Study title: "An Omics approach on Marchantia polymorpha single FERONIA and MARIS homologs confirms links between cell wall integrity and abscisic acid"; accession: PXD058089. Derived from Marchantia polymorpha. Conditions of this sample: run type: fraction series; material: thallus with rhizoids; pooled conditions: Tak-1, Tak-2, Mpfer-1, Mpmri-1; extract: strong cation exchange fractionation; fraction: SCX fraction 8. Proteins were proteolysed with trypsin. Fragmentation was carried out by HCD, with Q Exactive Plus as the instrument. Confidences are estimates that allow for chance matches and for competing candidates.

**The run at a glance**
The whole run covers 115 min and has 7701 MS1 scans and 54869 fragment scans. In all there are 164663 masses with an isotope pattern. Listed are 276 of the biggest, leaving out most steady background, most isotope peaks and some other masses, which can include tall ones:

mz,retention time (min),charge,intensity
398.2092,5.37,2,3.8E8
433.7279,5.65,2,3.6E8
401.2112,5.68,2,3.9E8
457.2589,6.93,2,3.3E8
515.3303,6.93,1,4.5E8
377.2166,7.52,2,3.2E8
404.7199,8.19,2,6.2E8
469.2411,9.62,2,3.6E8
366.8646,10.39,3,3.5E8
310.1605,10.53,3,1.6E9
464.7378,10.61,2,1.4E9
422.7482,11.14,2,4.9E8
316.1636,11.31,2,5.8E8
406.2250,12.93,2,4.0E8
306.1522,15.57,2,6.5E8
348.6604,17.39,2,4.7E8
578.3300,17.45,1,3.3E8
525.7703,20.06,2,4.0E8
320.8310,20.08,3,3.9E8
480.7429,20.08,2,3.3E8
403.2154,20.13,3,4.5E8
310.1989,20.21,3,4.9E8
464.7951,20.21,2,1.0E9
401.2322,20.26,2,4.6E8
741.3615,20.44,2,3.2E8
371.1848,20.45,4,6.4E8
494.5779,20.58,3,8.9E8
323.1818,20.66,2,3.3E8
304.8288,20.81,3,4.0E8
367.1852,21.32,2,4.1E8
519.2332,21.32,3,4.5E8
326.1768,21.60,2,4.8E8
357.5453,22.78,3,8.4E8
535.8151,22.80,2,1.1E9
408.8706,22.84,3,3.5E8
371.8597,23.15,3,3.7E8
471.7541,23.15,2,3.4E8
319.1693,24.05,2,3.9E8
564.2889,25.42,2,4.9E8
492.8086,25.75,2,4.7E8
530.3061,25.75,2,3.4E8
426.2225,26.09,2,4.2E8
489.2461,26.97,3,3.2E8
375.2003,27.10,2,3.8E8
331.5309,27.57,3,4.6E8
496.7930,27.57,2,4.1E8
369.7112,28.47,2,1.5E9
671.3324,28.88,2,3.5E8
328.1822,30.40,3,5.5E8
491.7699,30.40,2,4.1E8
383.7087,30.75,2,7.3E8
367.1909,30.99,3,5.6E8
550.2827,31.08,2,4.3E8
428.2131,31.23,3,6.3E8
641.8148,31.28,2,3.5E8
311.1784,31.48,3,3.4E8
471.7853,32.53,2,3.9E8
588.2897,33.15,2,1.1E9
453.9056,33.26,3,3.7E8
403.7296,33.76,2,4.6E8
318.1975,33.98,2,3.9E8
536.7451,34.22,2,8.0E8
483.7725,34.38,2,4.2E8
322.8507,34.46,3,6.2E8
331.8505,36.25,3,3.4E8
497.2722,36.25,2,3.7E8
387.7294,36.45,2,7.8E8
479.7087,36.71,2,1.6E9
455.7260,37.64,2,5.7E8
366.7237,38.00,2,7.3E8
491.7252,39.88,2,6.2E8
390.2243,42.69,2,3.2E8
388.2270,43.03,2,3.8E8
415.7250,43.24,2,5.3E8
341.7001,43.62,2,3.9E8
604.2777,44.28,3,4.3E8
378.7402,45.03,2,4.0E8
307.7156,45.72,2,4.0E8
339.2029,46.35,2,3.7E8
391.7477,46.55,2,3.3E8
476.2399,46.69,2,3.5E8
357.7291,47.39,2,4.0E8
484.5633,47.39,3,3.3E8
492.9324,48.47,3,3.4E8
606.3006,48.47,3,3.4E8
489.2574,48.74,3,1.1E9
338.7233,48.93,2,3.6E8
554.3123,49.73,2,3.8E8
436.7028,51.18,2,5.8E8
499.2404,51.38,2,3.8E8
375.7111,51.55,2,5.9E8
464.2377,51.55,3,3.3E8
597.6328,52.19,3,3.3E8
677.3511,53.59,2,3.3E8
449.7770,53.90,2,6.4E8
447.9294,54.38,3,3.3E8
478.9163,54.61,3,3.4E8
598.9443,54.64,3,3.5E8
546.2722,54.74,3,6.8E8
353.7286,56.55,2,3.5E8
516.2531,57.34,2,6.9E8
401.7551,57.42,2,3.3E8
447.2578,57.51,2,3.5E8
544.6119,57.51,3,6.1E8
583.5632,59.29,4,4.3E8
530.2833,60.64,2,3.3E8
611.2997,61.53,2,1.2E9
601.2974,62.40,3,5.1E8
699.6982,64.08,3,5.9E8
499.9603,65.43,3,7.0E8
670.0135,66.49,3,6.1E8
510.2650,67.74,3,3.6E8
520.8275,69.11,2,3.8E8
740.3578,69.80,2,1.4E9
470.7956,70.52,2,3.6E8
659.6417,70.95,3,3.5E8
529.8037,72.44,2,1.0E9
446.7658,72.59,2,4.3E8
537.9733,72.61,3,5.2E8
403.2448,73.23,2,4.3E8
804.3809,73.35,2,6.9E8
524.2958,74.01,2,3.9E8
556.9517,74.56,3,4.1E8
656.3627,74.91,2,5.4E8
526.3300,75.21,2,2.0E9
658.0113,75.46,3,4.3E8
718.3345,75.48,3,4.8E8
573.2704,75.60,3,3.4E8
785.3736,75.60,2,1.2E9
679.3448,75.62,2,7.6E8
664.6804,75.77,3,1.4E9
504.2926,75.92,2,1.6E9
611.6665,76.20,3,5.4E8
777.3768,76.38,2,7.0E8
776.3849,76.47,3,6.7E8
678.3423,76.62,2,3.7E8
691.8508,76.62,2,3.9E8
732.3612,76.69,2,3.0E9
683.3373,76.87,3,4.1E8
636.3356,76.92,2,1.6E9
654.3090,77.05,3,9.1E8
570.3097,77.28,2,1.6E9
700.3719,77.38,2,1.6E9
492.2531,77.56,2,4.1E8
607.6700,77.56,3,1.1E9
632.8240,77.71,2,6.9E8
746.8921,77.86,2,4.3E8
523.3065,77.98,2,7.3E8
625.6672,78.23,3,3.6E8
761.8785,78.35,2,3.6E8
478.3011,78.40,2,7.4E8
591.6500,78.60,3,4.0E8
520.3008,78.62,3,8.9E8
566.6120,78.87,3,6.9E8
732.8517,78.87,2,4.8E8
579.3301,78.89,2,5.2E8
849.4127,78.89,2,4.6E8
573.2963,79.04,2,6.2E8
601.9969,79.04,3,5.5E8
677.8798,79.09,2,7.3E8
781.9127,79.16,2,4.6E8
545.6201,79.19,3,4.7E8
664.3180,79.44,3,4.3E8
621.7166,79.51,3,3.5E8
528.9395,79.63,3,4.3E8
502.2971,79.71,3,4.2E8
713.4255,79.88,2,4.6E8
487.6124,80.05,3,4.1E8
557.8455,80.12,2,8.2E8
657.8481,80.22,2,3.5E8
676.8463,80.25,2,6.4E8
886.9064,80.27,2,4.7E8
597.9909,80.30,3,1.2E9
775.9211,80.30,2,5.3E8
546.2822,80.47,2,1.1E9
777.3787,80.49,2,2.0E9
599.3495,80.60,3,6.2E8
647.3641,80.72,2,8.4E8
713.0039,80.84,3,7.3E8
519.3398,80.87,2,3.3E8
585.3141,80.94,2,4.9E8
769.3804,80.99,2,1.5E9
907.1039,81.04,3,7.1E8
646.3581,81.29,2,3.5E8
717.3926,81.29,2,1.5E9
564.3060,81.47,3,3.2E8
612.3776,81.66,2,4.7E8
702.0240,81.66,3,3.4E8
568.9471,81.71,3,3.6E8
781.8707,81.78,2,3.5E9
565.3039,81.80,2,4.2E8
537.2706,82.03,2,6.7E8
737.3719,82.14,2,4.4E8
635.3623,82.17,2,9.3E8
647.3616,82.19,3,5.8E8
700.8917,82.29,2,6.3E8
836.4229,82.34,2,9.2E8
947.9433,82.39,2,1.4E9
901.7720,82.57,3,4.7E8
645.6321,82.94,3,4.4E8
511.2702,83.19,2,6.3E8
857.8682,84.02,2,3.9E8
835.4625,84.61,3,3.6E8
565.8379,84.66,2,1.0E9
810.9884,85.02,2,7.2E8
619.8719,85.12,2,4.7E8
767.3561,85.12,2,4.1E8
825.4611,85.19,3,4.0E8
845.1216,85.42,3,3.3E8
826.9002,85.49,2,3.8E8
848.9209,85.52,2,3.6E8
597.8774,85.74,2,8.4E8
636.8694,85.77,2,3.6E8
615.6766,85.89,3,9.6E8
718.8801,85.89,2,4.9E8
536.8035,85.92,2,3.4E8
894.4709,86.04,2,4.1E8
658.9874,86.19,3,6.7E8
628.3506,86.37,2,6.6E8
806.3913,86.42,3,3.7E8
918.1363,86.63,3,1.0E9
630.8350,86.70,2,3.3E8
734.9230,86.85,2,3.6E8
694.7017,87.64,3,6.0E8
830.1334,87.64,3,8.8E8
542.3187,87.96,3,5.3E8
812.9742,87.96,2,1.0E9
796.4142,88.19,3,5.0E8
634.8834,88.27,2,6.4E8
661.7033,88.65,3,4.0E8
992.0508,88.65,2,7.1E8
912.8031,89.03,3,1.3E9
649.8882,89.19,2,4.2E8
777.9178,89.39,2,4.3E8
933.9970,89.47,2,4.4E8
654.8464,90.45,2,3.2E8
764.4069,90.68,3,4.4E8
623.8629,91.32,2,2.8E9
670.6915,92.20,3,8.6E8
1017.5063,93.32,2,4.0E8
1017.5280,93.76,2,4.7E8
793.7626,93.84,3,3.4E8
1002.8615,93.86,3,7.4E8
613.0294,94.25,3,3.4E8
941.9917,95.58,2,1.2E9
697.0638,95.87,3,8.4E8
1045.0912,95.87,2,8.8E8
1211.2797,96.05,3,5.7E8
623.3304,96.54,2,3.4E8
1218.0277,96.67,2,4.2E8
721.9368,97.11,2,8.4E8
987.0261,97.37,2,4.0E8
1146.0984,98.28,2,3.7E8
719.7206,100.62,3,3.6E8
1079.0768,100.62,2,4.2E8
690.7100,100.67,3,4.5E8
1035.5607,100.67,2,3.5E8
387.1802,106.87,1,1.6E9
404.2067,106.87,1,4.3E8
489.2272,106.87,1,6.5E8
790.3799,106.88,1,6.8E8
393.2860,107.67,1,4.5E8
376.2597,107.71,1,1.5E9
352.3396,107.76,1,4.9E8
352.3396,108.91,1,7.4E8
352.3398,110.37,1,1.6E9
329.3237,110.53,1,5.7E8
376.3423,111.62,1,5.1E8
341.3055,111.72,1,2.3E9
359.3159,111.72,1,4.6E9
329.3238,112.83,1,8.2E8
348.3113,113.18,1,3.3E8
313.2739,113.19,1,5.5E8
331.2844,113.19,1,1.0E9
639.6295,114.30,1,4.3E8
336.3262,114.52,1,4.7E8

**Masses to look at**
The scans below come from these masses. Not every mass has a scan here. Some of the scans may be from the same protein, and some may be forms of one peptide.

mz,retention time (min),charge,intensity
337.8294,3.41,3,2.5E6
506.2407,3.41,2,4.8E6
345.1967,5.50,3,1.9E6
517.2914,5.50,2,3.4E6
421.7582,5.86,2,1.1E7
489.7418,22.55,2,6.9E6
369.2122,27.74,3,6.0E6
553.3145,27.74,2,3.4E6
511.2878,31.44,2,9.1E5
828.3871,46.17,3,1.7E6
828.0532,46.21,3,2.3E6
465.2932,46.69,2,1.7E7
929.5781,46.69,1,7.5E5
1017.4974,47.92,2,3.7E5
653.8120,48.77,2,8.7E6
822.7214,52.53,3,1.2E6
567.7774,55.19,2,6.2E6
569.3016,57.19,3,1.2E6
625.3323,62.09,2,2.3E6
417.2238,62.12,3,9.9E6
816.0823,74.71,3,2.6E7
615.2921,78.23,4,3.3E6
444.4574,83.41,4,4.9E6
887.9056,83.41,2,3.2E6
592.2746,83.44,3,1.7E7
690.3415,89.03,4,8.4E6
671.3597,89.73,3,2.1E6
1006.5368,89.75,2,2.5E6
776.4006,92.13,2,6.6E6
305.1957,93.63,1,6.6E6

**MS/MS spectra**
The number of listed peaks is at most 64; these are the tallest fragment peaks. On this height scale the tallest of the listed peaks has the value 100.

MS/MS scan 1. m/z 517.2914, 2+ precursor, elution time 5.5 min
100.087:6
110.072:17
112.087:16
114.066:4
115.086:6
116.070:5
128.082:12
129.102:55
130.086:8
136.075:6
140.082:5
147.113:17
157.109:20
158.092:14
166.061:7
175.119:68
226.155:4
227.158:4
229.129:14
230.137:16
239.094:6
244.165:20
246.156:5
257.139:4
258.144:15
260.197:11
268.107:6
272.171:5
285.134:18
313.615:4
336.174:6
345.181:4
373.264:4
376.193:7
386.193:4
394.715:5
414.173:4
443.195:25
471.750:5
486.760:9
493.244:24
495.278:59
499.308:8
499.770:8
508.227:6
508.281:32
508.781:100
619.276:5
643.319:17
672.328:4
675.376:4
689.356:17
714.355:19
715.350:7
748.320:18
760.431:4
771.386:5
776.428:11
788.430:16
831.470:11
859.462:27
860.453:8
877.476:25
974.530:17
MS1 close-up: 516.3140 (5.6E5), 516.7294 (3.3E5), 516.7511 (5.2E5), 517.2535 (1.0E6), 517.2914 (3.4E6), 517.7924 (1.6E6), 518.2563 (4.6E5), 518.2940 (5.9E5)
Peak annotations: {"immonium R-NH3": 112.087, "y1-H2O": 157.109, "y1-NH3": 158.092, "y1": 175.119, "y2-NH3": 229.129, "y2": 246.156, "b6-H2O 2+": 336.174, "b6 2+": 345.181, "b7 2+": 394.715, "parent-H2O 2+": 508.281, "parent-NH3 2+": 508.781, "b6-NH3": 672.328, "y6": 675.376, "b6": 689.356, "a7": 760.431, "b7-NH3": 771.386, "y7": 776.428, "b7": 788.430, "a8": 831.470, "b8": 859.462, "y8-NH3": 860.453, "y8": 877.476}
Top hit: RTTTTQVAR, confident
Protein: HTH La-type RNA-binding domain-containing protein (AXG93_3932s1120, A0A176VHF9)

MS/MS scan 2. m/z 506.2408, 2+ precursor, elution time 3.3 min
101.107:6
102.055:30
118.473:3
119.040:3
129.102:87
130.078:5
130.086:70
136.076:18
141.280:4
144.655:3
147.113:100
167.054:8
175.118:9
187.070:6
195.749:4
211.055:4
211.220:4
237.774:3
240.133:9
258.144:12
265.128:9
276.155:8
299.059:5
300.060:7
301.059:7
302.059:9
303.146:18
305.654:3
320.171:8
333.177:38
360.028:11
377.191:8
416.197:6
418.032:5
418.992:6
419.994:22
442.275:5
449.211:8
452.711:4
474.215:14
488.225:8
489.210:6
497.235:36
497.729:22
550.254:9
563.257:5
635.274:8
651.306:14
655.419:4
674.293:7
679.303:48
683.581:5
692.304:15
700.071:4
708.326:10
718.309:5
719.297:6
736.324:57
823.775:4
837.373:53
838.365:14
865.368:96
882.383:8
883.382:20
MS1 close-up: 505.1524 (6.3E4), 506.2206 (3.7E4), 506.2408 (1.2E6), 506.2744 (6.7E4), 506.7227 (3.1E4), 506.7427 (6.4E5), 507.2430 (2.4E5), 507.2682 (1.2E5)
Peak annotations: {"immonium K": 101.107, "immonium E": 102.055, "y1-H2O": 129.102, "y1-NH3": 130.086, "immonium Y": 136.076, "y1": 147.113, "int(EG)": 187.070, "y2-H2O": 258.144, "y2": 276.155, "b2-NH3": 303.146, "b2": 320.171, "y3": 333.177, "y7-NH3 2+": 416.197, "b3": 449.211, "parent-H2O 2+": 497.235, "parent-NH3 2+": 497.729, "b4": 550.254, "a5": 651.306, "y6-H2O": 674.293, "b5": 679.303, "y6": 692.304, "a6": 708.326, "b6-H2O": 718.309, "b6-NH3": 719.297, "b6": 736.324, "a7": 837.373, "b7": 865.368}
Top hit: YRETEGEK, confident
Protein: Transcription factor CBF/NF-Y/archaeal histone domain-containing protein (AXG93_725s1000, A0A176WFM7)

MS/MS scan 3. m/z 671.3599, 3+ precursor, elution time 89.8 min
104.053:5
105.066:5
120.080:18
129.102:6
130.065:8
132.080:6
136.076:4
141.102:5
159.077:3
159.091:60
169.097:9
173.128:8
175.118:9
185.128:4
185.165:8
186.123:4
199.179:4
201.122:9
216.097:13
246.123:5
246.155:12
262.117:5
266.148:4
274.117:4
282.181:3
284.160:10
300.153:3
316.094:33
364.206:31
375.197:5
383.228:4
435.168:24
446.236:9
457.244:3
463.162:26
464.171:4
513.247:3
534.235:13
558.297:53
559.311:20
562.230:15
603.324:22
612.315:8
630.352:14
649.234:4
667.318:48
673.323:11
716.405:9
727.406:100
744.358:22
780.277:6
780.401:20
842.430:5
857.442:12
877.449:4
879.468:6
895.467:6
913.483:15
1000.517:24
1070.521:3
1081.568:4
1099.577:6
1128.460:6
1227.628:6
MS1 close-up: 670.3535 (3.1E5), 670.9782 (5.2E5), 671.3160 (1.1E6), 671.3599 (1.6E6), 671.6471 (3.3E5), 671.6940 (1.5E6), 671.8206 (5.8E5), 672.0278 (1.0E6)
Peak annotations: {"immonium M": 104.053, "int(PA-CO)": 141.102, "immonium W": 159.091, "int(PA)": 169.097, "a2": 173.128, "y1": 175.118, "int(AL)": 185.128, "b2": 201.122, "int(SW-CO)": 246.123, "y2": 246.155, "int(SW)": 274.117, "int(PAL)": 282.181, "b3-H2O": 284.160, "y7 2+": 364.206, "y3": 375.197, "b4-H2O": 383.228, "y4": 446.236, "y8 2+": 457.244, "y5": 559.311, "y6": 630.352, "y7": 727.406, "b9": 842.430, "b10-H2O": 895.467, "b10": 913.483, "y9": 1000.517, "b12-H2O": 1081.568, "b12": 1099.577, "y12": 1227.628}
Top hit: VTTVGPVMGAVSWPALAEAR, confident
Protein: HTH La-type RNA-binding domain-containing protein (AXG93_3932s1120, A0A176VHF9)

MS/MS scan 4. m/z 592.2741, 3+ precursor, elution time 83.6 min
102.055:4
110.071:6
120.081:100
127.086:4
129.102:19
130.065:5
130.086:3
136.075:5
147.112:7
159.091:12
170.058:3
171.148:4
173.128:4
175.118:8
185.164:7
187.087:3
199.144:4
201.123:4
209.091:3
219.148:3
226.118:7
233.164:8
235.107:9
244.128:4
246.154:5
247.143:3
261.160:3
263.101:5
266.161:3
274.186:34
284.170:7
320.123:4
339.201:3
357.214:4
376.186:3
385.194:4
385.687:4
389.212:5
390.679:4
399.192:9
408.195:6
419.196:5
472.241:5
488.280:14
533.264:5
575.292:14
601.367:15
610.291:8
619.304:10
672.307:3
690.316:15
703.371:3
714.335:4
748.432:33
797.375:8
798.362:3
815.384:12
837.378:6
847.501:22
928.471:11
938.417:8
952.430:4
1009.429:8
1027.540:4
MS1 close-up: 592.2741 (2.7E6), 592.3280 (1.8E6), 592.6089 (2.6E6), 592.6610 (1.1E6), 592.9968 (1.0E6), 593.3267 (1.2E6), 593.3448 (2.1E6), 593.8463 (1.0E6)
Peak annotations: {"immonium H": 110.071, "immonium F": 120.081, "y1-H2O": 129.102, "y1-NH3": 130.086, "y1": 147.112, "b2-H2O": 226.118, "b2": 244.128, "y2-H2O": 266.161, "y2": 284.170, "int(FGD)": 320.123, "b3-H2O": 339.201, "b3": 357.214, "int(LDF)": 376.186, "y7 2+": 419.196, "b4": 472.241, "y5": 575.292, "b5": 619.304, "y6-H2O": 672.307, "y6": 690.316, "y7": 837.378, "b8": 938.417, "y8": 952.430, "y9": 1009.429}
Top hit: DKLDFFGDFDGSFHK, confident
Protein: Glutaredoxin-dependent peroxiredoxin (AXG93_3217s1600, A0A176VXN0)

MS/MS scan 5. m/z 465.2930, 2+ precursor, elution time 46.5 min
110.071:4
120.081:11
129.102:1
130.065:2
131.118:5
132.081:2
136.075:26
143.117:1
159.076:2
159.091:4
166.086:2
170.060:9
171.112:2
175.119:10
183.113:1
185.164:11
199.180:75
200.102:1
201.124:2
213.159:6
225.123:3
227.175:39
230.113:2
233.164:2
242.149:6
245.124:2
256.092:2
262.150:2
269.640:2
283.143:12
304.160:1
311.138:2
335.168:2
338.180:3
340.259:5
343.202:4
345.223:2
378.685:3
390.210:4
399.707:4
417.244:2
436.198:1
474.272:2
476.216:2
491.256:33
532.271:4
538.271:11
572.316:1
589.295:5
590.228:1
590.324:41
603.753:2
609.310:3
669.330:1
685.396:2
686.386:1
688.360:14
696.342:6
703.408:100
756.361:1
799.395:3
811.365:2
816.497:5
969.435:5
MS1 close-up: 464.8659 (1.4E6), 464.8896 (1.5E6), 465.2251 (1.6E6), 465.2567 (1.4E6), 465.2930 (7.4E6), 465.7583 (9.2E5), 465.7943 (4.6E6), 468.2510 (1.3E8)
Peak annotations: {"y1": 175.119, "int(VT-H2O)": 183.113, "int(IV-CO)": 185.164, "a2": 199.180, "int(VT)": 201.124, "int(IV)": 213.159, "b2": 227.175, "int(TQ)": 230.113, "y2-NH3": 245.124, "y2": 262.150, "b3": 340.259, "y6-H2O 2+": 343.202, "y3": 390.210, "y4": 491.256, "y5-H2O": 572.316, "y5": 590.324, "y6-H2O": 685.396, "y6-NH3": 686.386, "y6": 703.408, "y7": 816.497}
Top hit: LIIVTQSR, confident
Protein: HTH La-type RNA-binding domain-containing protein (AXG93_3932s1120, A0A176VHF9)
Probable co-eluting peptide: WGDYDSHDIER (3+), giving y2 304.160, y3 417.244, y4 532.271, y5 669.330, y6 756.361

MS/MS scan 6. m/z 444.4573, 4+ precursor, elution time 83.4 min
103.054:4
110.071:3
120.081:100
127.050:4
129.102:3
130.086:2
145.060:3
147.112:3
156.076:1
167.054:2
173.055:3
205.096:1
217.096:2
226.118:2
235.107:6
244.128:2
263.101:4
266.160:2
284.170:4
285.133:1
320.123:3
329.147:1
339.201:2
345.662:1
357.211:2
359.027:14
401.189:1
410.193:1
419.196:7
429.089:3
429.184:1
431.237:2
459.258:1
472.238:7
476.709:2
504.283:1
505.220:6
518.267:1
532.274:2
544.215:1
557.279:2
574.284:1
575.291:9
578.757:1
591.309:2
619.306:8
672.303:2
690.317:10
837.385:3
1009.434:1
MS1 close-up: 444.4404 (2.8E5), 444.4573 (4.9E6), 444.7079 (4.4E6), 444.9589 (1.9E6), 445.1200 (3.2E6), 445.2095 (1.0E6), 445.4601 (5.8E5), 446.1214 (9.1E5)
Same neutral mass as scan 4, at another charge and at about the same time. Recurring here: that scan's b5, y1, y2, y5, y6, y7, y7 2+ and y9.
Peak annotations: {"immonium H": 110.071, "immonium F": 120.081, "int(GS-H2O)": 127.050, "y1-H2O": 129.102, "y1-NH3": 130.086, "int(GS)": 145.060, "y1": 147.112, "int(GD)": 173.055, "int(FG)": 205.096, "int(SF-H2O)": 217.096, "b2-H2O": 226.118, "int(SF)": 235.107, "b2": 244.128, "int(DF)": 263.101, "y2-H2O": 266.160, "y2": 284.170, "int(FH)": 285.133, "int(FGD)": 320.123, "b3-H2O": 339.201, "y6 2+": 345.662, "b3": 357.211, "y7-H2O 2+": 410.193, "y7 2+": 419.196, "int(GSFH)": 429.184, "y3": 431.237, "b4": 472.238, "y8 2+": 476.709, "int(KLDF)": 504.283, "y9 2+": 505.220, "y4": 518.267, "y5-H2O": 557.279, "y5": 575.291, "y10 2+": 578.757, "a5": 591.309, "b5": 619.306, "y6-H2O": 672.303, "y6": 690.317, "y7": 837.385, "y9": 1009.434}
Top hit: DKLDFFGDFDGSFHK, confident
Protein: Glutaredoxin-dependent peroxiredoxin (AXG93_3217s1600, A0A176VXN0)

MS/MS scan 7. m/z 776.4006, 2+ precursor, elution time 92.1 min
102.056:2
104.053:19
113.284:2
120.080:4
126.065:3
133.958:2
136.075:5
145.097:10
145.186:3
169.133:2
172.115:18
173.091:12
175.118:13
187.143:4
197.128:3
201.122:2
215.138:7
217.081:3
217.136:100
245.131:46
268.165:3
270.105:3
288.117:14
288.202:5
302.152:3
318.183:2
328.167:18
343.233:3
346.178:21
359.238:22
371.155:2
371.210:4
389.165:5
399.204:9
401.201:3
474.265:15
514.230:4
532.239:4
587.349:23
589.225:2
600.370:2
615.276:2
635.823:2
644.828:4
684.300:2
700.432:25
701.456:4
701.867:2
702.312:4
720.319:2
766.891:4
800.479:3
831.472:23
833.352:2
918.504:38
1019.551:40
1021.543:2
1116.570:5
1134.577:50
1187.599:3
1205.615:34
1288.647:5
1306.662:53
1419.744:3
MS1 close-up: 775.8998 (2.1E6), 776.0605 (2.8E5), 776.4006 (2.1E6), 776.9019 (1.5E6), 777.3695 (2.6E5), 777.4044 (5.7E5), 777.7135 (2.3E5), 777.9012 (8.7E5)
Peak annotations: {"immonium M": 104.053, "int(TA-CO)": 145.097, "int(TA)": 173.091, "y1": 175.118, "int(LT-CO)": 187.143, "int(LT-H2O)": 197.128, "int(LT)": 215.138, "int(DT)": 217.081, "a2": 217.136, "b2": 245.131, "int(TAD-H2O)": 270.105, "int(TAD)": 288.117, "y2": 288.202, "a3": 318.183, "b3-H2O": 328.167, "b3": 346.178, "y3": 359.238, "int(TADT)": 389.165, "b4-H2O": 399.204, "int(LTAD)": 401.201, "y4": 474.265, "b5-H2O": 514.230, "b5": 532.239, "y5": 587.349, "b6-H2O": 615.276, "y12-H2O 2+": 644.828, "y6": 700.432, "y13-NH3 2+": 701.867, "b7-H2O": 702.312, "b7": 720.319, "parent-H2O 2+": 766.891, "y7": 831.472, "b8-H2O": 833.352, "y8": 918.504, "y9": 1019.551, "y10-H2O": 1116.570, "y10": 1134.577, "y11-H2O": 1187.599, "y11": 1205.615, "y12-H2O": 1288.647, "y12": 1306.662, "y13": 1419.744}
Top hit: MLTADTSMILDALR picked at isotope +1, confident
Protein: HTH La-type RNA-binding domain-containing protein (AXG93_3932s1120, A0A176VHF9)

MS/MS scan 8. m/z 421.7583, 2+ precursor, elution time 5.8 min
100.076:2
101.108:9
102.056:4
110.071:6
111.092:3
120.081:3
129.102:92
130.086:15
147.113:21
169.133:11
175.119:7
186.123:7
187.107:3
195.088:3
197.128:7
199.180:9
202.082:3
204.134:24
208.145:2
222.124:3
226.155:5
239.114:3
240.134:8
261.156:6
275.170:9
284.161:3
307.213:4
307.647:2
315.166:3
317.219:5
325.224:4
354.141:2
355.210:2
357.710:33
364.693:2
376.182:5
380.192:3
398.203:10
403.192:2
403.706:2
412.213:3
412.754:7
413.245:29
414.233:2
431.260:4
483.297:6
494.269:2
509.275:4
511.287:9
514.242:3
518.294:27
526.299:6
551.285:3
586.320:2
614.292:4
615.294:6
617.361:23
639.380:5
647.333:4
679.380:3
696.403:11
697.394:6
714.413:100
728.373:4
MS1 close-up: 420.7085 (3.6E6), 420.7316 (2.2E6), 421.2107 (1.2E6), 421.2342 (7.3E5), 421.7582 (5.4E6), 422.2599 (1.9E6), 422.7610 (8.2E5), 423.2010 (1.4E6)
Peak annotations: {"a1": 101.108, "y1-H2O": 129.102, "y1-NH3": 130.086, "y1": 147.113, "int(PV-CO)": 169.133, "y2-H2O": 186.123, "y2-NH3": 187.107, "int(PV)": 197.128, "int(SN)": 202.082, "y2": 204.134, "b2-H2O": 208.145, "b2": 226.155, "int(PVS)": 284.161, "b3-H2O": 307.213, "int(SNL)": 315.166, "y3": 317.219, "b3": 325.224, "y7 2+": 357.710, "int(PVSN)": 398.203, "parent-H2O 2+": 412.754, "parent-NH3 2+": 413.245, "y4-NH3": 414.233, "y4": 431.260, "b5-NH3": 509.275, "int(PVSNL)": 511.287, "y5": 518.294, "b5": 526.299, "y6": 617.361, "b6": 639.380, "b7-NH3": 679.380, "b7": 696.403, "y7-NH3": 697.394, "y7": 714.413}
Top hit: KPVSNLGK, confident
Protein: HTH La-type RNA-binding domain-containing protein (AXG93_3932s1120, A0A176VHF9)

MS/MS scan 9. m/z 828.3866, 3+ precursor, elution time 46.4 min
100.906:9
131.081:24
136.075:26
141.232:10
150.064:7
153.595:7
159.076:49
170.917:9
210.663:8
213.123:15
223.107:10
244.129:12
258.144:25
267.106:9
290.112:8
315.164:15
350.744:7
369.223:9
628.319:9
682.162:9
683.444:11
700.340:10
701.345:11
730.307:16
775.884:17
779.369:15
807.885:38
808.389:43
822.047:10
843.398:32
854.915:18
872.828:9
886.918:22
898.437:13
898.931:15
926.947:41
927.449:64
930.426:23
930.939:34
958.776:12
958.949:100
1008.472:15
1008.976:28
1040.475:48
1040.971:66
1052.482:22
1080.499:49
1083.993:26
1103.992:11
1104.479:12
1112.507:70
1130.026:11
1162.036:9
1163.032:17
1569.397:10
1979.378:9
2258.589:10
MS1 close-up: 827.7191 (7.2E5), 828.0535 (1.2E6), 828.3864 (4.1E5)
Peak annotations: {"a2": 131.081, "immonium Y": 136.075, "b2": 159.076, "int(VGS)": 244.129, "b3": 258.144, "b4": 315.164, "y3": 369.223, "y12 2+": 628.319, "y14 2+": 700.340, "y17-CH4SO 2+": 775.884, "y16 2+": 779.369, "y17 2+": 807.885, "y17 2+ isotope": 808.389, "parent-NH3 3+": 822.047, "y18 2+": 843.398, "y19-CH4SO 2+": 854.915, "y19 2+": 886.918, "y20-CH4SO 2+": 898.437, "y20-CH4SO 2+ isotope": 898.931, "y21-CH4SO 2+": 926.947, "y21-CH4SO 2+ isotope": 927.449, "y20 2+": 930.426, "y21 2+": 958.949, "y22-CH4SO 2+": 1008.472, "y22-CH4SO 2+ isotope": 1008.976, "y22 2+": 1040.475, "y22 2+ isotope": 1040.971, "y24-CH4SO 2+": 1080.499, "y23 2+": 1083.993, "y24-NH3 2+": 1103.992, "y24 2+": 1112.507, "y25 2+": 1162.036}
Top hit: SAVGSYGSSAGSAGSGSEGPGM[+15.9949]VRPPR picked at isotope +2, tentative; SAVGSYGSSAGSAGSGSEGP[+15.9949]GMVRPPR picked at isotope +2, tentative
Same sequence; the site is what is uncertain.
Protein: HTH La-type RNA-binding domain-containing protein (AXG93_3932s1120, A0A176VHF9)

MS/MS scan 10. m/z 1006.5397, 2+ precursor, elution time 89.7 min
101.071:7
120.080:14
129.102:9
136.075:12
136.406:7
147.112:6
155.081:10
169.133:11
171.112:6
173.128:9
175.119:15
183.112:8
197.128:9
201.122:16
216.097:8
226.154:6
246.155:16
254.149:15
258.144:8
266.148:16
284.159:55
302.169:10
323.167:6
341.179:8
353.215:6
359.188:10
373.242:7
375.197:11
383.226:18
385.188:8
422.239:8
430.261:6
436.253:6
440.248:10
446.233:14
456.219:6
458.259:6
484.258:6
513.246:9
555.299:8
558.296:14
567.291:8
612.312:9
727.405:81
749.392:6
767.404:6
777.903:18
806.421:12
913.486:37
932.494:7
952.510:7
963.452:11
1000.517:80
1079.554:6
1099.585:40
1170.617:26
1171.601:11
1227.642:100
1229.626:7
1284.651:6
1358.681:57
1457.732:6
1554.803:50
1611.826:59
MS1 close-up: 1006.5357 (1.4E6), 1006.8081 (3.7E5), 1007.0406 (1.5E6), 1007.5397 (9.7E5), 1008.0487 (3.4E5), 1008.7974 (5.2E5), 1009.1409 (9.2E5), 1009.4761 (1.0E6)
Same neutral mass as scan 3, at another charge and at about the same time. Recurring here: scan 3's b12, y1, y2, y3, y4, y7, y9 and y12.
Peak annotations: {"int(GP)": 155.081, "int(PV-CO)": 169.133, "int(AV)": 171.112, "a2": 173.128, "y1": 175.119, "b2-H2O": 183.112, "int(PV)": 197.128, "b2": 201.122, "y2": 246.155, "int(VGP)": 254.149, "int(TVG)": 258.144, "b3-H2O": 284.159, "b3": 302.169, "int(VGPV)": 353.215, "y3": 375.197, "b4-H2O": 383.226, "int(GPVM)": 385.188, "a5": 430.261, "b5-H2O": 440.248, "y4": 446.233, "b5": 458.259, "y7": 727.405, "b8-H2O": 767.404, "y15 2+": 777.903, "y16 2+": 806.421, "b10": 913.486, "y9": 1000.517, "b12": 1099.585, "y11": 1170.617, "y12": 1227.642, "y13": 1358.681, "y15": 1554.803, "y16": 1611.826}
Top hit: VTTVGPVMGAVSWPALAEAR, confident
Protein: HTH La-type RNA-binding domain-containing protein (AXG93_3932s1120, A0A176VHF9)

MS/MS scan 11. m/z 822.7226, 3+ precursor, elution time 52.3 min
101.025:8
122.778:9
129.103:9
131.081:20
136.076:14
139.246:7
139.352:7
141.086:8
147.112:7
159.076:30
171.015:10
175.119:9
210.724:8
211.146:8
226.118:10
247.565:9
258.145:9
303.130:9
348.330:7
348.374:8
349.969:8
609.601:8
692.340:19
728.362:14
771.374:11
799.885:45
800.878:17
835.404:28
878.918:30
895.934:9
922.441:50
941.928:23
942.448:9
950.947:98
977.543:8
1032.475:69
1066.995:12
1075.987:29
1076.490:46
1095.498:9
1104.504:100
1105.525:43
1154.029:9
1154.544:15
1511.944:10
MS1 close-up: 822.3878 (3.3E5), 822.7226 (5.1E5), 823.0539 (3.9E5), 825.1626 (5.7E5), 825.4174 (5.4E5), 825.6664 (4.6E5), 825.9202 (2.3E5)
Peak annotations: {"a2": 131.081, "immonium Y": 136.076, "b2": 159.076, "y1": 175.119, "b3": 258.145, "int(GSSA)": 303.130, "y14 2+": 692.340, "y16 2+": 771.374, "y17 2+": 799.885, "y18 2+": 835.404, "y19 2+": 878.918, "y20 2+": 922.441, "y21 2+": 950.947, "y22 2+": 1032.475, "y23-H2O 2+": 1066.995, "y23 2+": 1075.987, "y23 2+ isotope": 1076.490, "y24-H2O 2+": 1095.498, "y24 2+": 1104.504, "y25 2+": 1154.029}
Top hit: SAVGSYGSSAGSAGSGSEGPGMVRPPR picked at isotope +1, fairly confident
Protein: HTH La-type RNA-binding domain-containing protein (AXG93_3932s1120, A0A176VHF9)

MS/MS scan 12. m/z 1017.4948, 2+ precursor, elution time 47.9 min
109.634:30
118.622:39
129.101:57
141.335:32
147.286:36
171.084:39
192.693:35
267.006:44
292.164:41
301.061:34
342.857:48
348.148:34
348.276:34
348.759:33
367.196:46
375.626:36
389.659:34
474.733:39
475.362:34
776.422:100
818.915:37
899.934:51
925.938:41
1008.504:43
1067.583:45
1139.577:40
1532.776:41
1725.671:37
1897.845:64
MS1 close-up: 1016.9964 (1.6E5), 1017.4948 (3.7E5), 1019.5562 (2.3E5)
Peak annotations: no assignments
Top hit: unidentified

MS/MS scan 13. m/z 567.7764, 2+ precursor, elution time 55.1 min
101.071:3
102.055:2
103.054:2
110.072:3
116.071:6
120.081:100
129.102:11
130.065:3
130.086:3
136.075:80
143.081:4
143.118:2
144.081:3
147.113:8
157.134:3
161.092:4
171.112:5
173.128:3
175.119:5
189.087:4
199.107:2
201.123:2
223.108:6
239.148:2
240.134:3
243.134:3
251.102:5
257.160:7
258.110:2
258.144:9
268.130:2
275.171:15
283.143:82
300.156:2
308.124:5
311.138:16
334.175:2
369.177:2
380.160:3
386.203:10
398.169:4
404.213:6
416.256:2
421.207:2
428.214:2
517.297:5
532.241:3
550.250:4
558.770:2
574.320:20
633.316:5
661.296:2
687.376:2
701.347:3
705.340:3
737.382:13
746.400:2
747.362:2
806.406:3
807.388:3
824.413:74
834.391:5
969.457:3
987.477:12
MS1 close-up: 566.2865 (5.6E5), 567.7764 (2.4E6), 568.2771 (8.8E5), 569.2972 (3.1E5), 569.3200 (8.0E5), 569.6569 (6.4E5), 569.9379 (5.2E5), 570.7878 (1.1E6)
Peak annotations: {"immonium Q": 101.071, "immonium E": 102.055, "immonium F": 120.081, "y1-H2O": 129.102, "y1-NH3": 130.086, "immonium Y": 136.075, "int(GL-CO)": 143.118, "y1": 147.113, "int(GL)": 171.112, "int(YS-CO)": 223.108, "int(LE)": 243.134, "int(YS)": 251.102, "y2-H2O": 257.160, "int(EQ)": 258.110, "y2-NH3": 258.144, "y2": 275.171, "a2": 283.143, "int(GLE)": 300.156, "int(SYG)": 308.124, "b2": 311.138, "int(YGL)": 334.175, "b3-H2O": 380.160, "y3-H2O": 386.203, "b3": 398.169, "y3": 404.213, "int(SYGL)": 421.207, "int(GLEQ)": 428.214, "y4": 517.297, "parent-H2O 2+": 558.770, "y5": 574.320, "y6": 737.382, "y7-H2O": 806.406, "y7-NH3": 807.388, "y7": 824.413, "y8-H2O": 969.457, "y8": 987.477}
Top hit: FYSYGLEQK, confident
Protein: HTH La-type RNA-binding domain-containing protein (AXG93_3932s1120, A0A176VHF9)

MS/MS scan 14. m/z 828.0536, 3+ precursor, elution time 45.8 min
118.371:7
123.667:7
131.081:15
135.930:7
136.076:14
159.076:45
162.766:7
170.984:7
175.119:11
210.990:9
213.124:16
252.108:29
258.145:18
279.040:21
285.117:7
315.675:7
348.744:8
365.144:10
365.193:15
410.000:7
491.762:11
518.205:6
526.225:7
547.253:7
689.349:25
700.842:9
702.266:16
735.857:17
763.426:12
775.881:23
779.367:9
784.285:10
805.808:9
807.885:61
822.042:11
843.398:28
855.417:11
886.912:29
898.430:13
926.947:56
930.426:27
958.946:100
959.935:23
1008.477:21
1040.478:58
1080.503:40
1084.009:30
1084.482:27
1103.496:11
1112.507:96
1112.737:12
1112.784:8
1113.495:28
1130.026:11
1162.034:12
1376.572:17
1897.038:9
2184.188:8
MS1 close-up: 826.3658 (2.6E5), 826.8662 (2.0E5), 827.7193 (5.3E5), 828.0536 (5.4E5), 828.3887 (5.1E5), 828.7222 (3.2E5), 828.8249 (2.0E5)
Peak annotations: {"a2": 131.081, "immonium Y": 136.076, "b2": 159.076, "y1": 175.119, "b3": 258.145, "int(GSYG)": 365.144, "y9 2+": 491.762, "b6-H2O": 547.253, "y15 2+": 735.857, "y17-CH4SO 2+": 775.881, "y16 2+": 779.367, "y17 2+": 807.885, "parent-NH3 3+": 822.042, "y18 2+": 843.398, "y19 2+": 886.912, "y20-CH4SO 2+": 898.430, "y21-CH4SO 2+": 926.947, "y20 2+": 930.426, "y21 2+": 958.946, "y22-CH4SO 2+": 1008.477, "y22 2+": 1040.478, "y24-CH4SO 2+": 1080.503, "y23 2+": 1084.009, "y24-H2O 2+": 1103.496, "y24 2+": 1112.507, "y25 2+": 1162.034}
Top hit: SAVGSYGSSAGSAGSGSEGPGM[+15.9949]VRPPR picked at isotope +1, tentative; SAVGSYGSSAGSAGSGSEGP[+15.9949]GMVRPPR picked at isotope +1, tentative
Same sequence; the site is what is uncertain.
Protein: HTH La-type RNA-binding domain-containing protein (AXG93_3932s1120, A0A176VHF9)

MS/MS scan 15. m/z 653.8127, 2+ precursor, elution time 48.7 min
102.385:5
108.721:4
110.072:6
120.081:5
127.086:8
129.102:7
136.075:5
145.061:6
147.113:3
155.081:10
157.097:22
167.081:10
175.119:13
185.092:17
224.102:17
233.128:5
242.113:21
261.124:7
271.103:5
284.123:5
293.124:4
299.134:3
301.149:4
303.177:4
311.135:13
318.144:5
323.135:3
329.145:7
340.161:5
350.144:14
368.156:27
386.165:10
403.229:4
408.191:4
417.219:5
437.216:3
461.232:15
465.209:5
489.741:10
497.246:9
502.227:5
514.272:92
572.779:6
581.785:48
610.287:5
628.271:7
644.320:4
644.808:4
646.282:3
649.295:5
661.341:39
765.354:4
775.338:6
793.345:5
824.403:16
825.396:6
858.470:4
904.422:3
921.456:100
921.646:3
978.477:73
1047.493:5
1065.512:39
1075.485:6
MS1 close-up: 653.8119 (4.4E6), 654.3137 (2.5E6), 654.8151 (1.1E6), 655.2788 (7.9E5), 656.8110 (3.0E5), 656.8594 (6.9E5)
Peak annotations: {"immonium F": 120.081, "int(GP-CO)": 127.086, "immonium Y": 136.075, "b2": 145.061, "int(GP)": 155.081, "int(PS-CO)": 157.097, "int(PS-H2O)": 167.081, "y1": 175.119, "int(PS)": 185.092, "b3-H2O": 224.102, "int(PY-CO)": 233.128, "b3": 242.113, "int(PY)": 261.124, "int(GPSG)": 299.134, "a4": 301.149, "y2": 303.177, "b4-H2O": 311.135, "int(GPY)": 318.144, "b4": 329.145, "int(PNQ)": 340.161, "b5-H2O": 368.156, "b5": 386.165, "int(PYF)": 408.191, "y3": 417.219, "y7 2+": 461.232, "b6-H2O": 465.209, "y8 2+": 489.741, "y4-NH3": 497.246, "int(PSGPY)": 502.227, "y4": 514.272, "y10-H2O 2+": 572.779, "y10 2+": 581.785, "b7-H2O": 628.271, "y5-NH3": 644.320, "parent-H2O 2+": 644.808, "b7": 646.282, "int(PSGPYF)": 649.295, "y5": 661.341, "a8": 765.354, "b8-H2O": 775.338, "b8": 793.345, "y6": 824.403, "y7-NH3": 904.422, "y7": 921.456, "y8": 978.477, "y9-H2O": 1047.493, "y9": 1065.512}
Top hit: SGPSGPYFPNQR, confident
Protein: HTH La-type RNA-binding domain-containing protein (AXG93_3932s1120, A0A176VHF9)

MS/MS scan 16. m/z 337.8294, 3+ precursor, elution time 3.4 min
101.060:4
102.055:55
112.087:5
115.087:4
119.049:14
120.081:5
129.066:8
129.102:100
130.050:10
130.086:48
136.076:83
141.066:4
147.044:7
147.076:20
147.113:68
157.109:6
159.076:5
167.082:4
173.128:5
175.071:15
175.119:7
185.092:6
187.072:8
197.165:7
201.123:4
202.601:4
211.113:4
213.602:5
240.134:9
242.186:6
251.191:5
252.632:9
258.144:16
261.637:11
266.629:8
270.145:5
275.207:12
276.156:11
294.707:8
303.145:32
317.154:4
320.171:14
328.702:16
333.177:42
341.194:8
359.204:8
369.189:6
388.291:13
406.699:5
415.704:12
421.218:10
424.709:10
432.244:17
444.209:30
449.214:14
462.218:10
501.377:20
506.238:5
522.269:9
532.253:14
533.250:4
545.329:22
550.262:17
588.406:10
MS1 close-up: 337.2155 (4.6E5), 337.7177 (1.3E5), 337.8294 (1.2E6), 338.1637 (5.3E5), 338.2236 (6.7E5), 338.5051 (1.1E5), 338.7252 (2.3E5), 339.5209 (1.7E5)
The same neutral mass as scan 2, in a different charge state and at about the same time. Recurring here: scan 2's b2, b3, b4, y1, y2 and y3.
Peak annotations: {"immonium E": 102.055, "immonium R-NH3": 112.087, "y1-H2O": 129.102, "y1-NH3": 130.086, "immonium Y": 136.076, "y1": 147.113, "int(EG-CO)": 159.076, "int(EG)": 187.072, "y2-H2O": 258.144, "b4-H2O 2+": 266.629, "y2": 276.156, "b2-NH3": 303.145, "b2": 320.171, "y3": 333.177, "y7-H2O 2+": 415.704, "a3": 421.218, "y7 2+": 424.709, "y4-H2O": 444.209, "b3": 449.214, "y4": 462.218, "parent 2+": 506.238, "a4": 522.269, "b4-H2O": 532.253, "b4": 550.262}
Top hit: YRETEGEK, confident
Protein: Transcription factor CBF/NF-Y/archaeal histone domain-containing protein (AXG93_725s1000, A0A176WFM7)

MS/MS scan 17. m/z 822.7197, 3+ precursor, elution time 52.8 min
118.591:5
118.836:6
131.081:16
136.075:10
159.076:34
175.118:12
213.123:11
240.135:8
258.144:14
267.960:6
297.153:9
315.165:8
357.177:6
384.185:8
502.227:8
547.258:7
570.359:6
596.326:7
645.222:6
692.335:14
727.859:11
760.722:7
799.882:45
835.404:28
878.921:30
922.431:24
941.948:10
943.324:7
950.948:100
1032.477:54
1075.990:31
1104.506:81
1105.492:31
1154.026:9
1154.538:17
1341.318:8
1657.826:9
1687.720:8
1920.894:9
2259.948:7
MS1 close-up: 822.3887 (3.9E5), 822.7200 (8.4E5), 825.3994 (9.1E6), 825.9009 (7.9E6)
Peak annotations: {"a2": 131.081, "immonium Y": 136.075, "b2": 159.076, "y1": 175.118, "b3-H2O": 240.135, "b3": 258.144, "b4-H2O": 297.153, "b4": 315.165, "b5-H2O": 384.185, "y14 2+": 692.335, "y15 2+": 727.859, "y17 2+": 799.882, "y18 2+": 835.404, "y19 2+": 878.921, "y20 2+": 922.431, "y21-H2O 2+": 941.948, "y21 2+": 950.948, "y22 2+": 1032.477, "y23 2+": 1075.990, "y24 2+": 1104.506, "y25 2+": 1154.026, "y25 2+ isotope": 1154.538}
Top hit: SAVGSYGSSAGSAGSGSEGPGMVRPPR picked at isotope +1, fairly confident
Protein: HTH La-type RNA-binding domain-containing protein (AXG93_3932s1120, A0A176VHF9)

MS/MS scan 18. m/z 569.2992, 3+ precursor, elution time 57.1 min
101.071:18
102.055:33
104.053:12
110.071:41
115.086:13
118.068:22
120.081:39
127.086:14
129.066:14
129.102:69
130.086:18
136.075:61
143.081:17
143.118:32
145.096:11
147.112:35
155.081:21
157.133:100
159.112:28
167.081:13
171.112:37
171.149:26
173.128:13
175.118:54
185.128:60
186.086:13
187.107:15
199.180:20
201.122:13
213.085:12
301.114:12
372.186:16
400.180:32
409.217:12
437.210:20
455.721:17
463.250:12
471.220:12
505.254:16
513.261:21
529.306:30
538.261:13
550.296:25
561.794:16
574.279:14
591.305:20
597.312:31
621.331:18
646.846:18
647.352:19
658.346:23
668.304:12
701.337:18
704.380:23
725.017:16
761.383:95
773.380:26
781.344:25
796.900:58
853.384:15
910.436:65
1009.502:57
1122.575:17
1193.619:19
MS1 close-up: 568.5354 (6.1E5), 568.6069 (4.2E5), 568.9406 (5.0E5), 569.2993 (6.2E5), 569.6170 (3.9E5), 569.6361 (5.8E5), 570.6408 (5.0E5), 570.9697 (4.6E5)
Peak annotations: {"int(AG-CO)": 101.071, "immonium E": 102.055, "immonium H": 110.071, "int(PG-CO)": 127.086, "int(AG)": 129.066, "int(VA-CO)": 143.118, "int(PG)": 155.081, "a2": 157.133, "int(VA)": 171.112, "int(VT-CO)": 173.128, "y1": 175.118, "b2": 185.128, "int(AGG)": 186.086, "int(VT)": 201.122, "int(AGGD)": 301.114, "y8 2+": 455.721, "y9 2+": 505.254, "b6": 513.261, "y5": 529.306, "y10 2+": 561.794, "y11 2+": 597.312, "y12 2+": 646.846, "y12 2+ isotope": 647.352, "y6": 658.346, "y15 2+": 761.383, "y7": 773.380, "y16 2+": 796.900, "y8": 910.436, "y9": 1009.502, "y10": 1122.575, "y11": 1193.619}
Top hit: LAGGDVAIVHDEPGVTR, confident
Protein: GTPase Der (AXG93_3242s1310, A0A176WHE9)
Probable co-eluting peptide: HLADIAETANEEYAR (3+), giving y3 409.217, b4 437.210, y4 538.261, b5 550.296, b6 621.331, y6 781.344

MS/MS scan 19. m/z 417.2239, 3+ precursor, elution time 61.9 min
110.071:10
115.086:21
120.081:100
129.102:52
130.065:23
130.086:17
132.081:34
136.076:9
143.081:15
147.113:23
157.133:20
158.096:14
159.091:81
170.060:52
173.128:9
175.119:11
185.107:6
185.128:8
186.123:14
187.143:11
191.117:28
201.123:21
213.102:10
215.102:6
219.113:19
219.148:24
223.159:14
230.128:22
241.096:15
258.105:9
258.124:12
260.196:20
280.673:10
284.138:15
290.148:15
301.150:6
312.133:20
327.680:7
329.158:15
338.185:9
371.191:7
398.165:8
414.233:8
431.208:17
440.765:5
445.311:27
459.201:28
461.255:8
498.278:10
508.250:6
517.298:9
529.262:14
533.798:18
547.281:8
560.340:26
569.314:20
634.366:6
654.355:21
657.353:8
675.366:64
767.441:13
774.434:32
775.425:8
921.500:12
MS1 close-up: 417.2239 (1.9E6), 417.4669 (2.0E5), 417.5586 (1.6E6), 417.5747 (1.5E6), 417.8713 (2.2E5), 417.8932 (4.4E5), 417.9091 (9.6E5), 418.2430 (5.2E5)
Peak annotations: {"int(AA-CO)": 115.086, "immonium F": 120.081, "y1-H2O": 129.102, "y1-NH3": 130.086, "int(AA)": 143.081, "y1": 147.113, "immonium W": 159.091, "int(GK)": 186.123, "int(AF-CO)": 191.117, "int(VD)": 215.102, "int(AF)": 219.113, "y4 2+": 223.159, "a2": 230.128, "b2": 258.124, "y2": 260.196, "y5 2+": 280.673, "int(AAF)": 290.148, "int(DGK)": 301.150, "b3": 329.158, "y6 2+": 338.185, "int(DGKI)": 414.233, "y4": 445.311, "y8 2+": 461.255, "y5": 560.340, "y6-H2O": 657.353, "y6": 675.366, "y7": 774.434, "y8": 921.500}
Top hit: WAAFVDDGKIK, confident
Protein: Glutaredoxin-dependent peroxiredoxin (AXG93_3217s1600, A0A176VXN0)
Probable co-eluting peptide: IAADLLHEQLK (3+), giving b2 185.128, b4 371.191, y4 517.298, y5 654.355, y6 767.441

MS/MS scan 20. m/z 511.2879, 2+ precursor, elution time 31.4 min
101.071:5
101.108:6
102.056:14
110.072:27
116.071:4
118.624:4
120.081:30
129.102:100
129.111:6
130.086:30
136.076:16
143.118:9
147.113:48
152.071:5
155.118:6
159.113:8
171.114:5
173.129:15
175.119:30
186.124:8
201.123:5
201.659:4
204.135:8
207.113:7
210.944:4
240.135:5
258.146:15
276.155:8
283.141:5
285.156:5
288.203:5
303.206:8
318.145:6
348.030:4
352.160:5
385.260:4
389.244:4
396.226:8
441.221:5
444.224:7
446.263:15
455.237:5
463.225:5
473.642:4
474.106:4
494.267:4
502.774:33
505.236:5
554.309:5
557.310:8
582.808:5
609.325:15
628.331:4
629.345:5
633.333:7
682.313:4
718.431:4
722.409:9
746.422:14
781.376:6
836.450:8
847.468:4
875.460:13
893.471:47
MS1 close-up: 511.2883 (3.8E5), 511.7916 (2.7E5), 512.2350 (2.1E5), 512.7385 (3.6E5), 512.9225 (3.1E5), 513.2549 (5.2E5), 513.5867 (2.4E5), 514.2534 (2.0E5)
Peak annotations: {"a1": 101.108, "immonium E": 102.056, "y1-H2O": 129.102, "y1-NH3": 130.086, "immonium Y": 136.076, "int(GL-CO)": 143.118, "y1": 147.113, "int(GL)": 171.114, "b2": 186.124, "y2-H2O": 258.146, "y2": 276.155, "b3-NH3": 283.141, "int(GNL)": 285.156, "y3": 389.244, "b4-NH3": 396.226, "y4": 446.263, "parent-NH3 2+": 502.774, "y5": 609.325, "b6": 633.333, "y6": 722.409, "b7": 746.422, "y7": 836.450, "a8": 847.468, "b8": 875.460, "y8": 893.471}
Top hit: KGNLYGLEK, confident
Protein: HTH La-type RNA-binding domain-containing protein (AXG93_3932s1120, A0A176VHF9)

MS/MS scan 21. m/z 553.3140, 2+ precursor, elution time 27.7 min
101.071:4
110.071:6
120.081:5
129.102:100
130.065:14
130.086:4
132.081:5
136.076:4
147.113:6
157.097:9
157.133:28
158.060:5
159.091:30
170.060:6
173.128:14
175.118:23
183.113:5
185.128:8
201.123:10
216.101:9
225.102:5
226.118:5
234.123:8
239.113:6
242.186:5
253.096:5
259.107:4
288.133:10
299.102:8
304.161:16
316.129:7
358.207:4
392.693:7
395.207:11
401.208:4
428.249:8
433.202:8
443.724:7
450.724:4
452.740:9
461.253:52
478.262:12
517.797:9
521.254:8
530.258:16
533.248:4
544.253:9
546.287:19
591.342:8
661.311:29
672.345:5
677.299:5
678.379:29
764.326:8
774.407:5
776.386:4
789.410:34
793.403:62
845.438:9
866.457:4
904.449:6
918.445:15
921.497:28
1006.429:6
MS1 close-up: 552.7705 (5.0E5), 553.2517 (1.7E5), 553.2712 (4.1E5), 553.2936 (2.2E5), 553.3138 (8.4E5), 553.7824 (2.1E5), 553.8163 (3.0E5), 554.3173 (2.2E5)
Peak annotations: {"a2": 157.133, "y1": 175.118, "b2": 185.128, "b4": 428.249, "y8-NH3 2+": 452.740, "y8 2+": 461.253, "y4": 478.262, "y9 2+": 517.797, "y5": 591.342, "y6": 678.379, "y7": 793.403, "y8": 921.497}
Top hit: ALKDSITTTR, confident
Protein: HTH La-type RNA-binding domain-containing protein (AXG93_3932s1120, A0A176VHF9)

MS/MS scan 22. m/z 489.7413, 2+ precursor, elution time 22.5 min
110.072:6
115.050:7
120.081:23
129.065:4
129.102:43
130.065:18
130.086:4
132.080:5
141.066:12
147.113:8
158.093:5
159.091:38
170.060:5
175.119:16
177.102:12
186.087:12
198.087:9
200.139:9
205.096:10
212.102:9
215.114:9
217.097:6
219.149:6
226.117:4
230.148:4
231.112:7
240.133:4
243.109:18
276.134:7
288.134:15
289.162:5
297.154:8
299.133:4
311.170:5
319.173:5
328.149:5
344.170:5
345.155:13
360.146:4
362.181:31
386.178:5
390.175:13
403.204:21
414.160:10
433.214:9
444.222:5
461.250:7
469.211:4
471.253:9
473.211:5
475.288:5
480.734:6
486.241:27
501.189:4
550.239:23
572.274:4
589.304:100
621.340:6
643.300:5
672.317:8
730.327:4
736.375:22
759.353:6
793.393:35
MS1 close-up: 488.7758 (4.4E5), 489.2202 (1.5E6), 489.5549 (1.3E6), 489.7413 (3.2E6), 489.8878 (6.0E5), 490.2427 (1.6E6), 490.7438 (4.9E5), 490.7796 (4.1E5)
Peak annotations: {"b2": 115.050, "immonium F": 120.081, "a3": 158.093, "y1": 175.119, "b3": 186.087, "y2-NH3": 215.114, "b4": 243.109, "int(AGF)": 276.134, "y3": 319.173, "a5": 362.181, "b5": 390.175, "y4": 433.214, "y5-NH3": 473.211, "parent-H2O 2+": 480.734, "y6-NH3": 572.274, "y6": 589.304, "y7": 736.375, "y8": 793.393}
Top hit: GGAGFVGNSGR, confident
Protein: HTH La-type RNA-binding domain-containing protein (AXG93_3932s1120, A0A176VHF9)

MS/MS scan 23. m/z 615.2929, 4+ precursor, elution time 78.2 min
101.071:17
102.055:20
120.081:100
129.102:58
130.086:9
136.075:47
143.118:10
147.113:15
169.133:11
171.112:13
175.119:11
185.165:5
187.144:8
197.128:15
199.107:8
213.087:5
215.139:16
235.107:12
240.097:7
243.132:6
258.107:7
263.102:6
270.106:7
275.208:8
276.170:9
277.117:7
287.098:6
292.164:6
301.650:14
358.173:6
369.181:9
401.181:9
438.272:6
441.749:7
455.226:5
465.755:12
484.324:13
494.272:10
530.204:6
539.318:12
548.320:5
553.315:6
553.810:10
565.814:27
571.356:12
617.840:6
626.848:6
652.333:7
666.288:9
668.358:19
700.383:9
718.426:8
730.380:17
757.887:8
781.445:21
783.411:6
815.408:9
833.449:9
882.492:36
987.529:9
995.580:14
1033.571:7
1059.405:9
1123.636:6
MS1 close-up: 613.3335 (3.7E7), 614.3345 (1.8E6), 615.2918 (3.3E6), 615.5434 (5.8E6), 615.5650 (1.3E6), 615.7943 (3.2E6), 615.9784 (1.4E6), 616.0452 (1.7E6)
Peak annotations: {"immonium Q": 101.071, "immonium E": 102.055, "immonium F": 120.081, "y1-H2O": 129.102, "y1-NH3": 130.086, "immonium Y": 136.075, "y1": 147.113, "int(LT-CO)": 187.144, "int(LT-H2O)": 197.128, "int(LT)": 215.139, "int(DF-CO)": 235.107, "int(EQ-H2O)": 240.097, "int(LE)": 243.132, "int(EQ)": 258.107, "int(DF)": 263.102, "y2": 275.208, "b2": 276.170, "int(FE)": 277.117, "int(YK)": 292.164, "y3": 438.272, "y7 2+": 441.749, "b8 2+": 530.204, "y4": 539.318, "y9-H2O 2+": 553.315, "y9-NH3 2+": 553.810, "y10-H2O 2+": 617.840, "y10 2+": 626.848, "b5": 666.288, "y5": 668.358, "y11 2+": 700.383, "y12 2+": 757.887, "y6": 781.445, "y13 2+": 815.408, "y7": 882.492, "y8": 995.580, "b8": 1059.405, "y9": 1123.636}
Top hit: FKQDM[+15.9949]YDDFEQLTLETYKK, confident
Protein: HTH La-type RNA-binding domain-containing protein (AXG93_3932s1120, A0A176VHF9)

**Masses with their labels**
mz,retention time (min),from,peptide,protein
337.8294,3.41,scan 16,YRETEGEK,Transcription factor CBF/NF-Y/archaeal histone domain-containing protein (A0A176WFM7)
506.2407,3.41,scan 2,YRETEGEK,Transcription factor CBF/NF-Y/archaeal histone domain-containing protein (A0A176WFM7)
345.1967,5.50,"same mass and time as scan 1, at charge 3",RTTTTQVAR,HTH La-type RNA-binding domain-containing protein (A0A176VHF9)
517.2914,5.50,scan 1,RTTTTQVAR,HTH La-type RNA-binding domain-containing protein (A0A176VHF9)
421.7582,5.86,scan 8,KPVSNLGK,HTH La-type RNA-binding domain-containing protein (A0A176VHF9)
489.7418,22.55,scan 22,GGAGFVGNSGR,HTH La-type RNA-binding domain-containing protein (A0A176VHF9)
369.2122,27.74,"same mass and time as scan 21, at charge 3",ALKDSITTTR,HTH La-type RNA-binding domain-containing protein (A0A176VHF9)
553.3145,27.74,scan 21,ALKDSITTTR,HTH La-type RNA-binding domain-containing protein (A0A176VHF9)
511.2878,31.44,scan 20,KGNLYGLEK,HTH La-type RNA-binding domain-containing protein (A0A176VHF9)
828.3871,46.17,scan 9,SAVGSYGSSAGSAGSGSEGPGM[+15.9949]VRPPR picked at isotope +2 (site uncertain),HTH La-type RNA-binding domain-containing protein (A0A176VHF9)
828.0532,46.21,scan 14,SAVGSYGSSAGSAGSGSEGPGM[+15.9949]VRPPR picked at isotope +1 (site uncertain),HTH La-type RNA-binding domain-containing protein (A0A176VHF9)
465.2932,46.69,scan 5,LIIVTQSR,HTH La-type RNA-binding domain-containing protein (A0A176VHF9)
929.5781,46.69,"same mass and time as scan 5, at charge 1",LIIVTQSR,HTH La-type RNA-binding domain-containing protein (A0A176VHF9)
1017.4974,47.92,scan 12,unassigned,-
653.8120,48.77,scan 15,SGPSGPYFPNQR,HTH La-type RNA-binding domain-containing protein (A0A176VHF9)
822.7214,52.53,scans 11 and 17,SAVGSYGSSAGSAGSGSEGPGMVRPPR picked at isotope +1,HTH La-type RNA-binding domain-containing protein (A0A176VHF9)
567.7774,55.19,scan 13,FYSYGLEQK,HTH La-type RNA-binding domain-containing protein (A0A176VHF9)
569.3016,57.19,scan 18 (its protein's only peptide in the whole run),LAGGDVAIVHDEPGVTR,GTPase Der (A0A176WHE9) (rests on one peptide)
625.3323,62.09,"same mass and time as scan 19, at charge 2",WAAFVDDGKIK,Glutaredoxin-dependent peroxiredoxin (A0A176VXN0)
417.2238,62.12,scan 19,WAAFVDDGKIK,Glutaredoxin-dependent peroxiredoxin (A0A176VXN0)
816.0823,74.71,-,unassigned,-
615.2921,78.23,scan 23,FKQDM[+15.9949]YDDFEQLTLETYKK,HTH La-type RNA-binding domain-containing protein (A0A176VHF9)
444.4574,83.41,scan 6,DKLDFFGDFDGSFHK,Glutaredoxin-dependent peroxiredoxin (A0A176VXN0)
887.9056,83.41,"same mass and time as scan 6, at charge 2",DKLDFFGDFDGSFHK,Glutaredoxin-dependent peroxiredoxin (A0A176VXN0)
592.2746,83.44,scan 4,DKLDFFGDFDGSFHK,Glutaredoxin-dependent peroxiredoxin (A0A176VXN0)
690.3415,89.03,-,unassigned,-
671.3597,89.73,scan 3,VTTVGPVMGAVSWPALAEAR,HTH La-type RNA-binding domain-containing protein (A0A176VHF9)
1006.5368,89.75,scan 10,VTTVGPVMGAVSWPALAEAR,HTH La-type RNA-binding domain-containing protein (A0A176VHF9)
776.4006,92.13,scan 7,MLTADTSMILDALR picked at isotope +1,HTH La-type RNA-binding domain-containing protein (A0A176VHF9)
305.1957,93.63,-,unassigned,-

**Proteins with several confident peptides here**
- Scans 1, 3, 5, 7, 8, 9, 10, 11, 13, 14, 15, 17, 20, 21, 22 and 23: 12 peptides of HTH La-type RNA-binding domain-containing protein (AXG93_3932s1120, A0A176VHF9). These scans cover residues 229-256, 387-397, 539-552, 867-874, 920-928, 950-976, 981-992, 1166-1201 and 1249-1258 of its 1289 residues.
- Scans 4, 6 and 19: 2 peptides of Glutaredoxin-dependent peroxiredoxin (AXG93_3217s1600, A0A176VXN0). These scans cover residues 158-172 and 192-202 of its 225 residues.